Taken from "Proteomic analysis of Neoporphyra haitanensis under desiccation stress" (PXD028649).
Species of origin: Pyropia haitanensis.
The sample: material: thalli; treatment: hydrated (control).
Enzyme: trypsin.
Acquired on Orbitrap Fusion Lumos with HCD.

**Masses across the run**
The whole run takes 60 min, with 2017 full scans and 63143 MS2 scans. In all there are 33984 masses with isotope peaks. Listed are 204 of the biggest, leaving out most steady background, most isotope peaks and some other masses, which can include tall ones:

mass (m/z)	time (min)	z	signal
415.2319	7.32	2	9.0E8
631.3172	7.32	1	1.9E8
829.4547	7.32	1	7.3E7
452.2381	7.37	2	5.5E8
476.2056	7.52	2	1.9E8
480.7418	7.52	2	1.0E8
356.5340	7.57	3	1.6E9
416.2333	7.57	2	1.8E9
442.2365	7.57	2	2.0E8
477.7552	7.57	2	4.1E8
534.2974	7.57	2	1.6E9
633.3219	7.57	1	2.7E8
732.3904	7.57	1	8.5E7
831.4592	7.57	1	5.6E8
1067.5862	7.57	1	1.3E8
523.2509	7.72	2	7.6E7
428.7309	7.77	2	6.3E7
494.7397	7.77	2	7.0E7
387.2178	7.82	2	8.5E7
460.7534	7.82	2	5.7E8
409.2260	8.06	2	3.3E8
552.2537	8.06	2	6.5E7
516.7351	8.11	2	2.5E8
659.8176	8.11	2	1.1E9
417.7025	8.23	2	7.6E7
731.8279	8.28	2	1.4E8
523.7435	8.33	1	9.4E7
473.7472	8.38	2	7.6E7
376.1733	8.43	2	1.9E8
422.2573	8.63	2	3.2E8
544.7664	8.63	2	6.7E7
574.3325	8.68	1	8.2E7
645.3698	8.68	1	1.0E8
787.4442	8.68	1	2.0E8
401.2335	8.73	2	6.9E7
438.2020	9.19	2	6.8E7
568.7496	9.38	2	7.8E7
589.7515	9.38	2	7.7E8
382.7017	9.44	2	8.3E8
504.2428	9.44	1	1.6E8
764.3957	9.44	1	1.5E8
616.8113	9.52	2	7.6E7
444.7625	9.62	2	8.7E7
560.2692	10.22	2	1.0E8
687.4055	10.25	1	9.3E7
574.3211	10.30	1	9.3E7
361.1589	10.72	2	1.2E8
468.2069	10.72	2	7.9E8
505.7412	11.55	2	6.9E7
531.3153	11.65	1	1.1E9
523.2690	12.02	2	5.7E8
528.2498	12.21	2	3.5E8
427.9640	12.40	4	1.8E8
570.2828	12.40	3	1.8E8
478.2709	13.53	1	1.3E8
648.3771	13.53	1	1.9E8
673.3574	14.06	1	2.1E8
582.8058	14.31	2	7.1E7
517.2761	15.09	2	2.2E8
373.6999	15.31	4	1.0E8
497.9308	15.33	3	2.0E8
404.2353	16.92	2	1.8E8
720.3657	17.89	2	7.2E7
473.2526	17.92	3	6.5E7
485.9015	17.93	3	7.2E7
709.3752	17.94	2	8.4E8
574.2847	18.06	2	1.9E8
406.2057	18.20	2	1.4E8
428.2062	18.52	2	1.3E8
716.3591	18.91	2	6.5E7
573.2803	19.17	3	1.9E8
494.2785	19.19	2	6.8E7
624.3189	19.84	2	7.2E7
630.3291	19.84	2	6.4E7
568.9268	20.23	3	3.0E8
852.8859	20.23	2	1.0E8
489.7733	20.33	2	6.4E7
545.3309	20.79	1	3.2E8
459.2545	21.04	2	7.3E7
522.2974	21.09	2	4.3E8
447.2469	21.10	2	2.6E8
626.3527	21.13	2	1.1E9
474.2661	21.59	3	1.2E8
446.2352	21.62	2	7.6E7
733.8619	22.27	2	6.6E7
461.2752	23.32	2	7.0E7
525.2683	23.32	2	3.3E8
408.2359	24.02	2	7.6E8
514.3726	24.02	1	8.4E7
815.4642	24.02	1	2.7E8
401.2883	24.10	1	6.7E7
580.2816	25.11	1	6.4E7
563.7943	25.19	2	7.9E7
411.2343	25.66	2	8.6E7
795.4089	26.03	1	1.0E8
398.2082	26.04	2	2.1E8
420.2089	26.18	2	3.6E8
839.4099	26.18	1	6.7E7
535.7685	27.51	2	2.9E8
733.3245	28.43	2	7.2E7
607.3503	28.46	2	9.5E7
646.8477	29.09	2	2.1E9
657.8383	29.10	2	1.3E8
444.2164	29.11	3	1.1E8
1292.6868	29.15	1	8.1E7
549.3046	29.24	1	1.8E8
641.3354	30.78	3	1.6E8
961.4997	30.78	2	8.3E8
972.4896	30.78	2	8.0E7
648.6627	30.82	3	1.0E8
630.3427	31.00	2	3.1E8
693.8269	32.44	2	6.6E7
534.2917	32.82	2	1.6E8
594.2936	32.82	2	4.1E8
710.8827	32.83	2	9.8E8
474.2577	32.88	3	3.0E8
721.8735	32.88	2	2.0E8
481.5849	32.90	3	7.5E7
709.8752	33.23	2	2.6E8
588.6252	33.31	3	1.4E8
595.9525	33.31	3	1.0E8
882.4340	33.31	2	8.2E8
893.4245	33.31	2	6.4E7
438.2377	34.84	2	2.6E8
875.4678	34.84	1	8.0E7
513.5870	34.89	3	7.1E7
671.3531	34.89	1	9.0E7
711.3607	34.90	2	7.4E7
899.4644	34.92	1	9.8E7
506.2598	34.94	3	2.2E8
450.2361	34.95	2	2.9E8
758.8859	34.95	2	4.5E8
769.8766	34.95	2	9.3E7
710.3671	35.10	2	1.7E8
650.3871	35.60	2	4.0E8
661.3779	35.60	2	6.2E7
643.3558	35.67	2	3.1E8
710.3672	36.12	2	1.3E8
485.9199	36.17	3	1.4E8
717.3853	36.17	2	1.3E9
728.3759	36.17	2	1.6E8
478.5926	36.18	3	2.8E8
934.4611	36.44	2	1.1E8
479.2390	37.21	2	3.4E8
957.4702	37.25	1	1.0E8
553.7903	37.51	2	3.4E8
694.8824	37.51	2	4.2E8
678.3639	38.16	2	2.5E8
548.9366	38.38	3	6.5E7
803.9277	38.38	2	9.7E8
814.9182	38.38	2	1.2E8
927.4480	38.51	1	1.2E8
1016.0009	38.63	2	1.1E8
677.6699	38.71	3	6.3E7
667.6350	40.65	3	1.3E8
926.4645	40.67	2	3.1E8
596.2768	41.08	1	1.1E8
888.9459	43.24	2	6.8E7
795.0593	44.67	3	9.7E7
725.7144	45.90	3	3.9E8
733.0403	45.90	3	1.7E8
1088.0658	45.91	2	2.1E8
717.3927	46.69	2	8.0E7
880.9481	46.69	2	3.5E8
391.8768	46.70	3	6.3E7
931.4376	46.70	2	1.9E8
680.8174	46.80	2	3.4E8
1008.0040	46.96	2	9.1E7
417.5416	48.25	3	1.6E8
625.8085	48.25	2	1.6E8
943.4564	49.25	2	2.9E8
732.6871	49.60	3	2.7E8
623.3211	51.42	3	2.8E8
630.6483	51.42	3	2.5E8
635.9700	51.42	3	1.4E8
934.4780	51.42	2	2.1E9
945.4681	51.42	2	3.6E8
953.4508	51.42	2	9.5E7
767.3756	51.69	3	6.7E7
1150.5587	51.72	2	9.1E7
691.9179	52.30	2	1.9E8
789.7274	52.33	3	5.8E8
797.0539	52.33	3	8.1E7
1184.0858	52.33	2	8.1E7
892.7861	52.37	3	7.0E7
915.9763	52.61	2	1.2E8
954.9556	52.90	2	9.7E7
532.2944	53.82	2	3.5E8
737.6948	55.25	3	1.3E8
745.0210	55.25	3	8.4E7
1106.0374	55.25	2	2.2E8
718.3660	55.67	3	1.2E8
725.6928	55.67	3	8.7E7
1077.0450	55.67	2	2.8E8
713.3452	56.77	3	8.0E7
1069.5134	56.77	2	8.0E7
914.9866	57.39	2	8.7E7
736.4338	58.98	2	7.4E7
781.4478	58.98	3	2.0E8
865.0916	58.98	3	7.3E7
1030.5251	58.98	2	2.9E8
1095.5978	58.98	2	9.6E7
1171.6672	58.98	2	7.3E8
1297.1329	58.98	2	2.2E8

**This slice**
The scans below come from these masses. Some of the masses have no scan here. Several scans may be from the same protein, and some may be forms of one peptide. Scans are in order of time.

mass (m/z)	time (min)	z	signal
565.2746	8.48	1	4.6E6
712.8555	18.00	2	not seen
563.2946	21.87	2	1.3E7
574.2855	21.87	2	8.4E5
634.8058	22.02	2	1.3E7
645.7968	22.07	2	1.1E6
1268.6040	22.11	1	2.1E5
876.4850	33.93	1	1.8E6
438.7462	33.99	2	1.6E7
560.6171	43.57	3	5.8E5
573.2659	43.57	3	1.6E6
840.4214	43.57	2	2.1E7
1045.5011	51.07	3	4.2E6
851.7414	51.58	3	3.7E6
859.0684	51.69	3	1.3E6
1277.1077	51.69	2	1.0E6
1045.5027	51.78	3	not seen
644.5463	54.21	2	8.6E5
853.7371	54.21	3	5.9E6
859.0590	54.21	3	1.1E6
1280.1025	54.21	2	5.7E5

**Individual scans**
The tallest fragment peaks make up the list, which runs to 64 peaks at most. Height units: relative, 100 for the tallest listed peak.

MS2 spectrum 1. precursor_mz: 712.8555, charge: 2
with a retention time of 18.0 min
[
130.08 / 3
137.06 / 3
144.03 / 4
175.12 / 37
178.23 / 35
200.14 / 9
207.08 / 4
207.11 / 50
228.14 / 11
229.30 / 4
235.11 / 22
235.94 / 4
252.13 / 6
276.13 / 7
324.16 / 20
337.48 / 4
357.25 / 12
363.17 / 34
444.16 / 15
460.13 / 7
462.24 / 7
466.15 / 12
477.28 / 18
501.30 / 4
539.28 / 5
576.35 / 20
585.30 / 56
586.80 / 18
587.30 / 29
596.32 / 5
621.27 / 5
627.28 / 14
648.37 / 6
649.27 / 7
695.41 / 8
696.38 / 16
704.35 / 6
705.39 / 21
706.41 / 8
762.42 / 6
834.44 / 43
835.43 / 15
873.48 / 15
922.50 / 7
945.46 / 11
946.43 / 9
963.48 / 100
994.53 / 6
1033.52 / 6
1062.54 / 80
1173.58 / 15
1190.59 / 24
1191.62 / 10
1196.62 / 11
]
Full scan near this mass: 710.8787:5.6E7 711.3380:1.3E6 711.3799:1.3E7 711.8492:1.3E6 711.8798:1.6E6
Likeliest peptide: SFQVEEEVSSKR - confident
Ions assigned: y8 = 963.48, y9 = 1062.54, a2 = 207.11, y7 = 834.44, y1 = 175.12, b3 = 363.17, y10-NH3^2 = 587.30, y10 = 1190.59, b2 = 235.11, y6 = 705.39, y5 = 576.35, y4 = 477.28, y10-H2O^2 = 586.80, y10-NH3 = 1173.58, y8-H2O = 945.46, int(QV) = 228.14, int(QV-CO) = 200.14, y8-NH3 = 946.43, b4 = 462.24, int(FQ) = 276.13, precursor-NH3^2 = 704.35

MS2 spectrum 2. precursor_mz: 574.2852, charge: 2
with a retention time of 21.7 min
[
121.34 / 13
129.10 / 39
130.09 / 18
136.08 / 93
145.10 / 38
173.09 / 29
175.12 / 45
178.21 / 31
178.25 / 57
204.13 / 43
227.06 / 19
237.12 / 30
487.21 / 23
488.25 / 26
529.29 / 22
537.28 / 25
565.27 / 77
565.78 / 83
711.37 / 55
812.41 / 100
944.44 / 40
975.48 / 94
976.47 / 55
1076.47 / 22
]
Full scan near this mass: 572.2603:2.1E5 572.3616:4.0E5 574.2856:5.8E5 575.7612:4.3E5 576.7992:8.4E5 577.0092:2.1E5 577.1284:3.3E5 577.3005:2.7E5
Likeliest peptide: ATYTLSGVEGK + a sodium ion in place of a proton (+21.982 Da) (site open) - possible
Ions assigned: y8 = 812.41, y9 = 975.48, Y immonium = 136.08, precursor-NH3^2 = 565.78, y7 = 711.37, y2 = 204.13, b9 = 944.44, y1-H2O = 129.10, a2 = 145.10, b2 = 173.09, y9^2 = 488.25, y1-NH3 = 130.09

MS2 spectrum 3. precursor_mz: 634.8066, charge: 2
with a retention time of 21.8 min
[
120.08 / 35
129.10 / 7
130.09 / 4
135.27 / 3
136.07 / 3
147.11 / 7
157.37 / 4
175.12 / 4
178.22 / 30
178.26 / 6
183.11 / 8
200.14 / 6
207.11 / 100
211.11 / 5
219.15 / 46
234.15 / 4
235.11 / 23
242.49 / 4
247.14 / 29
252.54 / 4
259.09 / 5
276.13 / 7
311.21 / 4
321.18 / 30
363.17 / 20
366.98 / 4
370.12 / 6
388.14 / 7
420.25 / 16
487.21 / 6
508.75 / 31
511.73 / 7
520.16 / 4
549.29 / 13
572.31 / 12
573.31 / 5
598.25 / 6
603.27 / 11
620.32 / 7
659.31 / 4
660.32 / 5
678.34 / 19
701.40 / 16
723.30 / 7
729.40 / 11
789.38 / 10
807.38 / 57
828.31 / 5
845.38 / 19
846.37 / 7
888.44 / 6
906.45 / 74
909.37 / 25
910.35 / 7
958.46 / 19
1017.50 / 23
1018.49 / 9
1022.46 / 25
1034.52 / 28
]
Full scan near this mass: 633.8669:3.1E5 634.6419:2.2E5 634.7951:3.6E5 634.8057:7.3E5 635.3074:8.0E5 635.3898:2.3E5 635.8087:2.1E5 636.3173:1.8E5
Compared with scan 1, the neutral mass is about 156.10 Da lighter. The peaks in common include scan 1's b2 and b3. Moved by the same mass: scan 1's y4 to 321.18 (y3 here), y5 to 420.25 (y4 here), y6 to 549.29 (y5 here), y7 to 678.34 (y6 here), y8 to 807.38 (y7 here).
Likeliest peptide: SFQVEEEVSSK - confident
Ions assigned: a2 = 207.11, y8 = 906.45, y7 = 807.38, F immonium = 120.08, y9-H2O^2 = 508.75, y3 = 321.18, y9 = 1034.52, b2 = 235.11, b3 = 363.17, y6 = 678.34, y4 = 420.25, y5 = 549.29, y7-H2O = 789.38, y1 = 147.11, int(EEE) = 388.14, y1-H2O = 129.10, y8-H2O = 888.44, int(EE) = 259.09, y6-H2O = 660.32, y2 = 234.15, y1-NH3 = 130.09

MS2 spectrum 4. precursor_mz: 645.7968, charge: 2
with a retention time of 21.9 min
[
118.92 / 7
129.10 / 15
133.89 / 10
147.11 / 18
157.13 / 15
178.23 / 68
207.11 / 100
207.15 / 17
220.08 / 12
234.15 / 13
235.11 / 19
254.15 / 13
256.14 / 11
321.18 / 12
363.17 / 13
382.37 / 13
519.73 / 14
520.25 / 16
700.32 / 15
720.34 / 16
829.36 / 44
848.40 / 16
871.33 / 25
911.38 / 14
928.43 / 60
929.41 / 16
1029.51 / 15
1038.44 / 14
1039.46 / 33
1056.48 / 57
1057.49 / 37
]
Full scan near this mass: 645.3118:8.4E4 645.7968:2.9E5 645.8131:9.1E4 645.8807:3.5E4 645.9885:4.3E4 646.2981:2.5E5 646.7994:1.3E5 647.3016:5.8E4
Relative to scan 3, the neutral mass is about 21.98 Da heavier. Shared peaks include that scan's b2, b3, y1, y2 and y3. Shifted by that mass: scan 3's y6 to 700.32, y7 to 829.36, y8 to 928.43, y9 to 1056.48.
Likeliest peptide: SFQVEEEVSSK with a sodium ion in place of a proton (+21.982 Da); the site is not settled - probable
Ions assigned: a2 = 207.11, y8 = 928.43, y9 = 1056.48, y7 = 829.36, y9-NH3 = 1039.46, b2 = 235.11, y1 = 147.11, y6 = 700.32, y1-H2O = 129.10, y8-NH3 = 911.38, y9-H2O^2 = 519.73, b3 = 363.17, y2 = 234.15, y3 = 321.18

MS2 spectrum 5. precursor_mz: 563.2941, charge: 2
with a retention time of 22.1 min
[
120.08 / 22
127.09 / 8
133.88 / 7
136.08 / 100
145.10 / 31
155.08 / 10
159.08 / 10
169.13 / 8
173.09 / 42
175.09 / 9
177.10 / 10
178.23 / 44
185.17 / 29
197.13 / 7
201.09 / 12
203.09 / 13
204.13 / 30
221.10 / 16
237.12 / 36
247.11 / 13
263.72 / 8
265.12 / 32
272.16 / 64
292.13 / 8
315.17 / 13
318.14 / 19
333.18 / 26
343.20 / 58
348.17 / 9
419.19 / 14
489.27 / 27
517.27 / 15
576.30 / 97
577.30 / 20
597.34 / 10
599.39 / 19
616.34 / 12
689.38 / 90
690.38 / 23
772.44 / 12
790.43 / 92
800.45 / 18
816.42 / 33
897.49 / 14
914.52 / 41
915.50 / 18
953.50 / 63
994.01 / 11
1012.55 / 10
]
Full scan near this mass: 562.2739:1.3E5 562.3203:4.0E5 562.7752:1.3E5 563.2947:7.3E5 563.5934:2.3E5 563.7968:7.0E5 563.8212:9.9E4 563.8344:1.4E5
Likeliest peptide: ATYTLSGVEGK - confident
Ions assigned: Y immonium = 136.08, y6 = 576.30, y8 = 790.43, y7 = 689.38, y9 = 953.50, b2 = 173.09, int(TY-CO) = 237.12, int(TY) = 265.12, a2 = 145.10, y2 = 204.13, y5 = 489.27, y3 = 333.18, b3-H2O = 318.14, b4-H2O = 419.19, int(TY-H2O) = 247.11, y3-H2O = 315.17, b2-H2O = 155.08

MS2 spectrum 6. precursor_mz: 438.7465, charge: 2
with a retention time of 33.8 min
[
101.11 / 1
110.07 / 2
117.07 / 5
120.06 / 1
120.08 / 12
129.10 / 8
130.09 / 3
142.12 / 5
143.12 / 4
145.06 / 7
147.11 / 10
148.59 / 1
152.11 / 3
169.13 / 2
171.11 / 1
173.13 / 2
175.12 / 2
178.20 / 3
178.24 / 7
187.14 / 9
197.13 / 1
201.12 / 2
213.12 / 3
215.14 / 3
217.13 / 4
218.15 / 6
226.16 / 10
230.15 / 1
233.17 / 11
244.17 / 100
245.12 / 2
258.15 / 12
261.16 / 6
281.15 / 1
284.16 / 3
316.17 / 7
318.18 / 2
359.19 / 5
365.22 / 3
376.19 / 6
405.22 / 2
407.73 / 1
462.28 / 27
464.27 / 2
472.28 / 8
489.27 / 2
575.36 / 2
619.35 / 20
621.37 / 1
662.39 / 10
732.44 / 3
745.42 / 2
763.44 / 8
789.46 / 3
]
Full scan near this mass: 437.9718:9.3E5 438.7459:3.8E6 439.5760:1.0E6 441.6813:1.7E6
Likeliest peptide: SGLFLDPK - confident
Ions assigned: y2 = 244.17, y5 = 619.35, F immonium = 120.08, b3 = 258.15, int(LF-CO) = 233.17, y1 = 147.11, y2-H2O = 226.16, y4 = 472.28, y1-H2O = 129.10, b2 = 145.06, int(LF) = 261.16, int(FLD) = 376.19, y3 = 359.19, a2 = 117.07, y6 = 732.44, y7 = 789.46, y1-NH3 = 130.09, b4 = 405.22, int(GLF) = 318.18, int(LFLD) = 489.27, a3 = 230.15
Looks chimeric with: LTSLPFAK, 2+, precursor 438.76. Ions: b2 = 215.14, y3 = 365.22, y4 = 462.28, y5 = 575.36, y6 = 662.39, y7 = 763.44

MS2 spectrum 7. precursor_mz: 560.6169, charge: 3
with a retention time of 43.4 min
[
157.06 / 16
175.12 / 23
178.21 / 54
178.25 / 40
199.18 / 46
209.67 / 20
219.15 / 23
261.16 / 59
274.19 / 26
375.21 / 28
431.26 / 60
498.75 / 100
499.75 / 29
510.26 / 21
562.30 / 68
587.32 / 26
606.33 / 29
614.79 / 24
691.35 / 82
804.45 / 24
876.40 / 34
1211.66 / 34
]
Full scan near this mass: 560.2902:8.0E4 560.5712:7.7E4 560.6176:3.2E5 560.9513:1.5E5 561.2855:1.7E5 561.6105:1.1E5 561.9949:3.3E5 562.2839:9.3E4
Likeliest peptide: VFQVTDGEIEMAVNK - probable
Ions assigned: y6 = 691.35, y5 = 562.30, y4 = 431.26, y2 = 261.16, b8 = 876.40, b3 = 375.21, a2 = 219.15

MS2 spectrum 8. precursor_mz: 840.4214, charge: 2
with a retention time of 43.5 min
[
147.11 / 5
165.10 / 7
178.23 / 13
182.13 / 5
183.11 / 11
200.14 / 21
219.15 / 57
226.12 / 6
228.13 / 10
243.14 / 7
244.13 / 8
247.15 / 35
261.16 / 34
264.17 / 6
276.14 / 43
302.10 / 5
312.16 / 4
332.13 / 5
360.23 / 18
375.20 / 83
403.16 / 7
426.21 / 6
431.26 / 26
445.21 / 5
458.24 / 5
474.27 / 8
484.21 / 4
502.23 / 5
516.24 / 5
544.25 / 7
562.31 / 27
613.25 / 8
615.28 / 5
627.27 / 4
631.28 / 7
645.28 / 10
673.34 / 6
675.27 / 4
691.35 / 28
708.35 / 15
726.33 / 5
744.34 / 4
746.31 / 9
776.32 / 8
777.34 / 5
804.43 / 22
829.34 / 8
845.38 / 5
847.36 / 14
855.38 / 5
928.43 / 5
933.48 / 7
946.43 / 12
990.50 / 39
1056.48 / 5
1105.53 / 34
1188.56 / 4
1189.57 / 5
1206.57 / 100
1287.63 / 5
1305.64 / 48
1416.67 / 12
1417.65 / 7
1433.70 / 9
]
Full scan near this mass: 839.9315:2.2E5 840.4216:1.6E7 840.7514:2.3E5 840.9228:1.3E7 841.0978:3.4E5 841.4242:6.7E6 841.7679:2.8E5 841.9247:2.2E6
Same neutral mass as scan 7, at another charge and at about the same time. The peaks in common include scan 7's b3, y2, y4, y5 and y6.
Likeliest peptide: VFQVTDGEIEMAVNK - confident
Ions assigned: y11 = 1206.57, b3 = 375.20, a2 = 219.15, y12 = 1305.64, int(FQ) = 276.14, y9 = 990.50, b2 = 247.15, y2 = 261.16, y10 = 1105.53, y6 = 691.35, y5 = 562.31, y4 = 431.26, y7 = 804.43, int(QV-CO) = 200.14, y3 = 360.23, y13-H2O^2 = 708.35, y13-NH3 = 1416.67, int(QV) = 228.13, y13 = 1433.70, y2-NH3 = 244.13, b4 = 474.27, y8 = 933.48, y6-H2O = 673.34, y11-H2O 13C = 1189.57, y1 = 147.11, int(IEMA) = 445.21, int(DGE) = 302.10, int(EMA) = 332.13, y8-H2O^2 = 458.24, y12-H2O = 1287.63, y11-H2O = 1188.56

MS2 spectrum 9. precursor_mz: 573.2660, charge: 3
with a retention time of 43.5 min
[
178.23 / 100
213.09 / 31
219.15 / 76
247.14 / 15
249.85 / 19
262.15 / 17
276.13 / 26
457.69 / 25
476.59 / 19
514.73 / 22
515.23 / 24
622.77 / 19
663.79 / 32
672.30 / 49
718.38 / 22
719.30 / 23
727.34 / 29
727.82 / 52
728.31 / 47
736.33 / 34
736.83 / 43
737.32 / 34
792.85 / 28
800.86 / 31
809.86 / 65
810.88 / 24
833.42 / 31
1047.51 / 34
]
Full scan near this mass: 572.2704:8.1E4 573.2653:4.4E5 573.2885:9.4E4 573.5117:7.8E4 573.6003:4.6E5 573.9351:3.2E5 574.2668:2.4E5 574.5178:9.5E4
Likeliest peptide: VFQVTDGEIEMAVNK with a calcium ion in place of two protons (+37.947 Da) (unlocalised) - possible
Ions assigned: a2 = 219.15, y14^2 = 809.86, y13-NH3^2 = 727.82, y12^2 = 672.30, y13^2 13C = 736.83, y13^2 = 736.33, y12-NH3^2 = 663.79, y14-H2O^2 = 800.86, y13-H2O^2 = 727.34, y9^2 13C = 515.23, y9^2 = 514.73, y11^2 = 622.77, b2 = 247.14

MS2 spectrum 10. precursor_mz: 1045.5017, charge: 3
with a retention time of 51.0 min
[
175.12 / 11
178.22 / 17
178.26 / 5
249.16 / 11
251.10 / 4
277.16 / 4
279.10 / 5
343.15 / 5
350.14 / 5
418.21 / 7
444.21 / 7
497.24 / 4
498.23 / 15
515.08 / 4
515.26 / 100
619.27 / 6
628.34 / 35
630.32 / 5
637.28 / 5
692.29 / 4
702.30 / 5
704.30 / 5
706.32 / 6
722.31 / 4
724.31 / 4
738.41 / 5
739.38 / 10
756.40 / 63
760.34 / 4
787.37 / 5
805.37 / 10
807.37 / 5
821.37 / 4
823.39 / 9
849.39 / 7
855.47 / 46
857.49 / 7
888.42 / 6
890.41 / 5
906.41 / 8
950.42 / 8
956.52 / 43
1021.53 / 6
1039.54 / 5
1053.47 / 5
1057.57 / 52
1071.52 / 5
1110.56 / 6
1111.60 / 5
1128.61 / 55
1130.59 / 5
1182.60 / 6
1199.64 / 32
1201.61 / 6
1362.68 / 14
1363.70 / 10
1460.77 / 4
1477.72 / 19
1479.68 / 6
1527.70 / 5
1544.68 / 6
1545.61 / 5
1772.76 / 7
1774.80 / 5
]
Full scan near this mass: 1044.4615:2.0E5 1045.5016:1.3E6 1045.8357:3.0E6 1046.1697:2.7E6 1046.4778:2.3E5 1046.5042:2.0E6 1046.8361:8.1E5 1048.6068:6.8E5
Likeliest peptide: LYSDGTSVTFEETGGIDYAATTVQLPGGER - confident
Ions assigned: y5 = 515.26, y7 = 756.40, y11 = 1128.61, y10 = 1057.57, y8 = 855.47, y9 = 956.52, y6 = 628.34, y12 = 1199.64, y14 = 1477.72, y5-NH3 = 498.23, y13 = 1362.68, a2 = 249.16, y1 = 175.12, y14^2 = 739.38, b8-H2O = 805.37, b8 = 823.39, b9-H2O = 906.41, y4 = 418.21, b17 = 1772.76, b15 = 1544.68, b6-H2O = 619.27, b7-H2O = 706.32, y12-NH3 = 1182.60, b6 = 637.28, int(DY) = 279.10, int(DYA) = 350.14, y10-H2O = 1039.54, y5-H2O = 497.24, b2 = 277.16, b7 = 724.31

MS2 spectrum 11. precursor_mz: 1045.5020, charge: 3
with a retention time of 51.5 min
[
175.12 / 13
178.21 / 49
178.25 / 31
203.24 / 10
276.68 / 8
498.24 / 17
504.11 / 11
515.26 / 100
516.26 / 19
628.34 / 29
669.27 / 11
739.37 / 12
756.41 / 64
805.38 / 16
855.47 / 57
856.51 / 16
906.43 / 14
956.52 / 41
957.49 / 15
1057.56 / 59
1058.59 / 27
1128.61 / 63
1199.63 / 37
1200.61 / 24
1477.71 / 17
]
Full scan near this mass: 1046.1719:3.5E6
Same precursor as scan 10. Shared peaks include that scan's y7, y8, y9, y10, y11, y12, y14 and y14^2.
Likeliest peptide: LYSDGTSVTFEETGGIDYAATTVQLPGGER - probable
Ions assigned: y5 = 515.26, y7 = 756.41, y11 = 1128.61, y10 = 1057.56, y8 = 855.47, y9 = 956.52, y12 = 1199.63, y6 = 628.34, y5-NH3 = 498.24, y14 = 1477.71, b8-H2O = 805.38, b9-H2O = 906.43, y1 = 175.12, y14^2 = 739.37

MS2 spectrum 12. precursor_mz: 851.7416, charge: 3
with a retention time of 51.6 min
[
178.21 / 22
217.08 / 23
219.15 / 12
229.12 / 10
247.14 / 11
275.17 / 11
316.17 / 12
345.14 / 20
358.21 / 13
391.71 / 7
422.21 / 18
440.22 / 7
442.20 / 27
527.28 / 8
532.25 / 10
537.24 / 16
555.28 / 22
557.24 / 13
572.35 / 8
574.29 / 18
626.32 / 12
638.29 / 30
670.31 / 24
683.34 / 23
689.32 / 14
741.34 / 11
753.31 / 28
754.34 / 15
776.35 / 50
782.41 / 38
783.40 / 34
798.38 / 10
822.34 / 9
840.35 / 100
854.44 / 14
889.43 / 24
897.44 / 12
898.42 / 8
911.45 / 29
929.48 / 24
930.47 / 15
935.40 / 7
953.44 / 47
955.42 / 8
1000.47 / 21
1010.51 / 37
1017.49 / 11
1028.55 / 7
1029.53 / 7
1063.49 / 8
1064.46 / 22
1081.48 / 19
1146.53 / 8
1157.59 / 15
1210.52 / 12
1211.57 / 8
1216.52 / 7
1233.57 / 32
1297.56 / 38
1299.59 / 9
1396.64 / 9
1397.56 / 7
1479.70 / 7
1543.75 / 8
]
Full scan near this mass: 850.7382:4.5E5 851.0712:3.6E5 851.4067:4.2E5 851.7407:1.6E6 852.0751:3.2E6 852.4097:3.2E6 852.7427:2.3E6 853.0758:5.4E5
Likeliest peptide: IDPASGEIAGVFVSEQLSDTDM[+15.9949]GAK - confident
Ions assigned: y8 = 840.35, y8-CH4SO = 776.35, y9 = 953.44, y12 = 1297.56, b11 = 1010.51, b8 = 783.40, y12-CH4SO = 1233.57, y6 = 638.29, b10 = 911.45, y7 = 753.31, int(PASGE) = 442.20, b7 = 670.31, y9-CH4SO = 889.43, int(SE) = 217.08, int(PASGEI) = 555.28, y10-NH3 = 1064.46, int(SEQ) = 345.14, y10 = 1081.48, y4 = 422.21, y5 = 537.24, b12 = 1157.59, y7-CH4SO = 689.32, b9 = 854.44, int(VF-CO) = 219.15, y11 = 1210.52, y10-CH4SO = 1017.49, y3 = 275.17, int(VF) = 247.14, b2 = 229.12, y10-H2O^2 = 532.25, y13 = 1396.64, y8-H2O = 822.34, y24-H2O^2 = 1211.57, y10-H2O = 1063.49, y11-CH4SO = 1146.53, y14-CH4SO = 1479.70, y9-H2O = 935.40

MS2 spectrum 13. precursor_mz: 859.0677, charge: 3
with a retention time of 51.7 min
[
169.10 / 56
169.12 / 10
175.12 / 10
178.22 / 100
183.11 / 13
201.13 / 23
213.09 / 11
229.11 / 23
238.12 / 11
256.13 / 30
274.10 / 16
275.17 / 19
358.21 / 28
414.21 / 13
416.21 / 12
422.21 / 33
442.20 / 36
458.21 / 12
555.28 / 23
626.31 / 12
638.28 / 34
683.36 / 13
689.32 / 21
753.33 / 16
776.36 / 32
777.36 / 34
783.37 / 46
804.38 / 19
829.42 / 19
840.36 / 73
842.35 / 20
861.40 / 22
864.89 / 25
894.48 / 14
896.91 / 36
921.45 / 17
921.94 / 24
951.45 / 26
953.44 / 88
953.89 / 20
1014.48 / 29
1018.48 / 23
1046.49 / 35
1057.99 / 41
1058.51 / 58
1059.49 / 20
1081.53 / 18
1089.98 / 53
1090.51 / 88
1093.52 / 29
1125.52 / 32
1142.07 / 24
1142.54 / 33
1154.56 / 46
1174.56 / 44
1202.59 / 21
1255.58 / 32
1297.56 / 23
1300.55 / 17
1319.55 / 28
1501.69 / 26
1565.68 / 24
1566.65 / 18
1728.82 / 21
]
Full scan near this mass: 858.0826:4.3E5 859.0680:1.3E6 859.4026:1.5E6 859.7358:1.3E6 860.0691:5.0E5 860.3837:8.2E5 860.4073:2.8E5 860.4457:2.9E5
Relative to scan 12, this peptide measures about 21.98 Da heavier. Recurring here: scan 12's b2, y3, y4, y6, y8 and y9. Shifted by that mass: scan 12's y12 to 1319.55.
Likeliest peptide: IDPASGEIAGVFVSEQLSDTDM[+15.9949]GAK + a sodium ion in place of a proton (+21.982 Da) (site open) - probable
Ions assigned: y9 = 953.44, y8 = 840.36, y21^2 = 1089.98, int(PASGE) = 442.20, y17^2 = 896.91, y20^2 = 1046.49, y6 = 638.28, y4 = 422.21, y22^2 = 1125.52, int(PAS) = 256.13, y20-CH4SO^2 = 1014.48, y22-CH4SO^2 = 1093.52, y12 = 1319.55, y14-CH4SO = 1501.69, y14 = 1565.68, b2 = 229.11, int(PASGEI) = 555.28, a2 = 201.13, y16^2 = 861.40, y17-CH4SO = 1728.82, y3 = 275.17, int(SGE) = 274.10, int(PAS-H2O) = 238.12

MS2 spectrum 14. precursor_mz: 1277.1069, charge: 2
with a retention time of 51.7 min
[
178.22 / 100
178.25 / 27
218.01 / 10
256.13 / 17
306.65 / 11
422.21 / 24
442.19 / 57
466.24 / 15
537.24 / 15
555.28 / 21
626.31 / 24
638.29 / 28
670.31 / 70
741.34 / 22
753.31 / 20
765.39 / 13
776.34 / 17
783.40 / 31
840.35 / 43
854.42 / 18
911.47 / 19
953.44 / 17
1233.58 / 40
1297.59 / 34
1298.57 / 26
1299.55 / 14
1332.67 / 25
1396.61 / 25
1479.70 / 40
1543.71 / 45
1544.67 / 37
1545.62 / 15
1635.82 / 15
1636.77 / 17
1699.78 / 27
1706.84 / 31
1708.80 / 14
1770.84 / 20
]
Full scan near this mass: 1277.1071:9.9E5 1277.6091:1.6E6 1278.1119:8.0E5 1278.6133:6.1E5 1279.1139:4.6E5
Same neutral mass as scan 12, in a different charge state and at about the same time. The peaks in common include that scan's b10, y4, y5, y6, y7, y8, y9 and y13.
Likeliest peptide: IDPASGEIAGVFVSEQLSDTDM[+15.9949]GAK - probable
Ions assigned: b7 = 670.31, y14 = 1543.71, y8 = 840.35, y14-CH4SO = 1479.70, y12-CH4SO = 1233.58, y12 = 1297.59, y17-CH4SO = 1706.84, b8 = 783.40, y6 = 638.29, y16 = 1699.78, y13 = 1396.61, y4 = 422.21, int(PASGEI) = 555.28, y7 = 753.31, y17 = 1770.84, b10 = 911.47, b9 = 854.42, y9 = 953.44, int(PAS) = 256.13, b5-H2O = 466.24, y5 = 537.24, b8-H2O = 765.39

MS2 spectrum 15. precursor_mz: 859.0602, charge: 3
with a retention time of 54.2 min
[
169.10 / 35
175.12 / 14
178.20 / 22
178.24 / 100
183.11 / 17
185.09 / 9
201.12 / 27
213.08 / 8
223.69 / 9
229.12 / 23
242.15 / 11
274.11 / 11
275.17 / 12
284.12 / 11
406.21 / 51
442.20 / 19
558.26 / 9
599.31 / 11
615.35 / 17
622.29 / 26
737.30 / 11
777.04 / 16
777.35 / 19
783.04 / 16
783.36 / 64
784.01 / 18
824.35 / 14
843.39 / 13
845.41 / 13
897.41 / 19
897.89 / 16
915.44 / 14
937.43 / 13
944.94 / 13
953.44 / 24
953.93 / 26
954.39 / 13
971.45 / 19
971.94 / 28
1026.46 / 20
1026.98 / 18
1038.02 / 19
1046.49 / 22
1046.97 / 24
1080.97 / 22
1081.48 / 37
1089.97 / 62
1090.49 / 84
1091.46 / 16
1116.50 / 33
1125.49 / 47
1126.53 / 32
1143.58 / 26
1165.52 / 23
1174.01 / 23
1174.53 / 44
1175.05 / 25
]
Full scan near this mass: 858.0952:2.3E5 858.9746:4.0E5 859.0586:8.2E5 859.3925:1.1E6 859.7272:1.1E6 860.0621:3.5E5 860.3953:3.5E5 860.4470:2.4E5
Likeliest peptide: IDPASGEIAGVFVSEQLSDTDMGAK and a calcium ion in place of two protons (+37.947 Da), position not fixed by the fragments - possible
Ions assigned: y21^2 = 1089.97, y4 = 406.21, y22^2 = 1125.49, y21-NH3^2 = 1081.48, y22-H2O^2 = 1116.50, a2 = 201.12, y6 = 622.29, y18^2 = 953.44, y23-NH3^2 = 1165.52, b2 = 229.12, y23^2 = 1174.01, y21-H2O^2 = 1080.97, int(PASGE) = 442.20, y8 = 824.35, y9 = 937.43, y3 = 275.17, int(DPA) = 284.12, int(IAG) = 242.15, int(SGE) = 274.11, y7 = 737.30

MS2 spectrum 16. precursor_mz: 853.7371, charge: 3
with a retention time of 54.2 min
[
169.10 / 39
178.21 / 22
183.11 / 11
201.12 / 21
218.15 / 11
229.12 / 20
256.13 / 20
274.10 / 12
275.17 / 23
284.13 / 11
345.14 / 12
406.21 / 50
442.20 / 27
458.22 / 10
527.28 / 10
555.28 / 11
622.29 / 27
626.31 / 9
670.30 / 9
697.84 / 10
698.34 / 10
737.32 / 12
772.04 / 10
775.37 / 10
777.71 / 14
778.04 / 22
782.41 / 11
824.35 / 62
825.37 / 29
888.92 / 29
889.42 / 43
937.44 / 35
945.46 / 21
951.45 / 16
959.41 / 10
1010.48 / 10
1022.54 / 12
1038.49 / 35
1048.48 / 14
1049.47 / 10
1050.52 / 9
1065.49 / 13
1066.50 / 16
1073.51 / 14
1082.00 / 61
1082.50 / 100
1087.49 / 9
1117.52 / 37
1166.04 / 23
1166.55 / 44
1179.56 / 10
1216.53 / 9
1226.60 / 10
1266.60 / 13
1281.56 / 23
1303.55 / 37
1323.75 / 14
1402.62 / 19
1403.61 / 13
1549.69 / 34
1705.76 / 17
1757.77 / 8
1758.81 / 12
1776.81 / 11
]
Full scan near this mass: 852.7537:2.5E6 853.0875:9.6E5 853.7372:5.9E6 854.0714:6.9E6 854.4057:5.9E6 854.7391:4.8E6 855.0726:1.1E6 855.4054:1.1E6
Against scan 13, the neutral mass is about 15.99 Da lighter. Recurring here: scan 13's b2 and y3. Shifted by that mass: scan 13's y4 to 406.21, y6 to 622.29, y8 to 824.35, y9 to 937.44, y12 to 1303.55.
Likeliest peptide: IDPASGEIAGVFVSEQLSDTDMGAK and a sodium ion in place of a proton (+21.982 Da), position not fixed by the fragments - probable
Ions assigned: y21^2 13C = 1082.50, y8 = 824.35, y21^2 = 1082.00, y4 = 406.21, y17^2 13C = 889.42, int(PA) = 169.10, y22^2 = 1117.52, y12 = 1303.55, y9 = 937.44, y20^2 = 1038.49, y14 = 1549.69, y17^2 = 888.92, y6 = 622.29, int(PASGE) = 442.20, y3 = 275.17, y23^2 = 1166.04, y23^3 13C = 778.04, a2 = 201.12, y18^2 = 945.46, b2 = 229.12, int(PAS) = 256.13, y13 = 1402.62, y16 = 1705.76, y10 13C = 1066.50, y23^3 = 777.71, y10 = 1065.49, int(SGE) = 274.10, y7 = 737.32, y17-H2O = 1758.81, int(ASGE) = 345.14, int(DPA) = 284.13, y2 = 218.15, y17 = 1776.81, int(PASGEI) = 555.28, y11 = 1216.53, b7 = 670.30

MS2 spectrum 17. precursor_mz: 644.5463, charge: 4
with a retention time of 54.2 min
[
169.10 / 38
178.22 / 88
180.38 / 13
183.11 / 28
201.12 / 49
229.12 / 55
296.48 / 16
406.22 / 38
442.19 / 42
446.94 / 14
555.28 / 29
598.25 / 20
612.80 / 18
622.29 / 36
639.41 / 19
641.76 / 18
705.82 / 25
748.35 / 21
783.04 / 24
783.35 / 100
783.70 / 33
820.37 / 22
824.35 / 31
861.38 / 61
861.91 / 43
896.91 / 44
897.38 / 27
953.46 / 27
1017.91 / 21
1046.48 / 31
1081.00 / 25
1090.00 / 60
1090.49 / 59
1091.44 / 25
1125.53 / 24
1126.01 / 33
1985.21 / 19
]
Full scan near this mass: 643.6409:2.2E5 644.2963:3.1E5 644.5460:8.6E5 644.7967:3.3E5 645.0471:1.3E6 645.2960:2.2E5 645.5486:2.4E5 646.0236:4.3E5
Likeliest peptide: IDPASGEIAGVFVSEQLSDTDMGAK with a calcium ion in place of two protons (+37.947 Da) (unlocalised) - possible
Ions assigned: y16^2 = 861.38, y21^2 = 1090.00, b2 = 229.12, a2 = 201.12, y17^2 = 896.91, y4 = 406.22, y6 = 622.29, y8 = 824.35, y20^2 = 1046.48, y18^2 = 953.46, y21-H2O^2 = 1081.00, y22^2 = 1125.53

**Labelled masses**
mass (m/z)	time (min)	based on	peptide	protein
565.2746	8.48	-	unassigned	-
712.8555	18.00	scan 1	SFQVEEEVSSKR	Uncharacterized protein (A0ACC3C4B0)
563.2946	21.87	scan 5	ATYTLSGVEGK	Uncharacterized protein (A0ACC3C4B0)
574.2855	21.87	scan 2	ATYTLSGVEGK plus a sodium ion in place of a proton (+21.982 Da), site not determined (only a guess)	Uncharacterized protein (A0ACC3C4B0), if the peptide is right
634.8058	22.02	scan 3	SFQVEEEVSSK	Uncharacterized protein (A0ACC3C4B0)
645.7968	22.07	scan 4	SFQVEEEVSSK with a sodium ion in place of a proton (+21.982 Da) (unlocalised)	Uncharacterized protein (A0ACC3C4B0)
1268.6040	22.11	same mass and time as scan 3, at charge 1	SFQVEEEVSSK	Uncharacterized protein (A0ACC3C4B0)
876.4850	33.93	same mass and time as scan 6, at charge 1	SGLFLDPK	Uncharacterized protein (A0ACC3C4B0)
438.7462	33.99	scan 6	SGLFLDPK	Uncharacterized protein (A0ACC3C4B0)
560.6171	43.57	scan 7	VFQVTDGEIEMAVNK	Uncharacterized protein (A0ACC3C4B0)
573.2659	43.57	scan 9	VFQVTDGEIEMAVNK with a calcium ion in place of two protons (+37.947 Da) (unlocalised) (only a guess)	Uncharacterized protein (A0ACC3C4B0), if the peptide is right
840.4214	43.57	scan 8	VFQVTDGEIEMAVNK	Uncharacterized protein (A0ACC3C4B0)
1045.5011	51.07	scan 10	LYSDGTSVTFEETGGIDYAATTVQLPGGER	Uncharacterized protein (A0ACC3C4B0)
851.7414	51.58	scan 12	IDPASGEIAGVFVSEQLSDTDM[+15.9949]GAK	Uncharacterized protein (A0ACC3C4B0)
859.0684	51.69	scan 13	IDPASGEIAGVFVSEQLSDTDM[+15.9949]GAK plus a sodium ion in place of a proton (+21.982 Da), site not determined	Uncharacterized protein (A0ACC3C4B0)
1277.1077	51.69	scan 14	IDPASGEIAGVFVSEQLSDTDM[+15.9949]GAK	Uncharacterized protein (A0ACC3C4B0)
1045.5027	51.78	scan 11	LYSDGTSVTFEETGGIDYAATTVQLPGGER	Uncharacterized protein (A0ACC3C4B0)
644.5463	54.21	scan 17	IDPASGEIAGVFVSEQLSDTDMGAK with a calcium ion in place of two protons (+37.947 Da) (unlocalised) (only a guess)	Uncharacterized protein (A0ACC3C4B0), if the peptide is right
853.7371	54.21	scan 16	IDPASGEIAGVFVSEQLSDTDMGAK and a sodium ion in place of a proton (+21.982 Da), position not fixed by the fragments	Uncharacterized protein (A0ACC3C4B0)
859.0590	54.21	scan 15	IDPASGEIAGVFVSEQLSDTDMGAK and a calcium ion in place of two protons (+37.947 Da), position not fixed by the fragments (only a guess)	Uncharacterized protein (A0ACC3C4B0), if the peptide is right
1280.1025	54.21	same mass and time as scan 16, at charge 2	IDPASGEIAGVFVSEQLSDTDMGAK + a sodium ion in place of a proton (+21.982 Da) (site open)	Uncharacterized protein (A0ACC3C4B0)

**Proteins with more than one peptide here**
- Scans 1, 3, 4, 5, 6, 7, 8, 10, 11, 12, 13, 14 and 16: 7 peptides of Uncharacterized protein (I4F81_007518, A0ACC3C4B0, Pyropia yezoensis). These scans cover residues 371-382, 399-439, 475-482 and 517-556 of its 574 residues. Scans 2, 9, 15 and 17 may belong here too.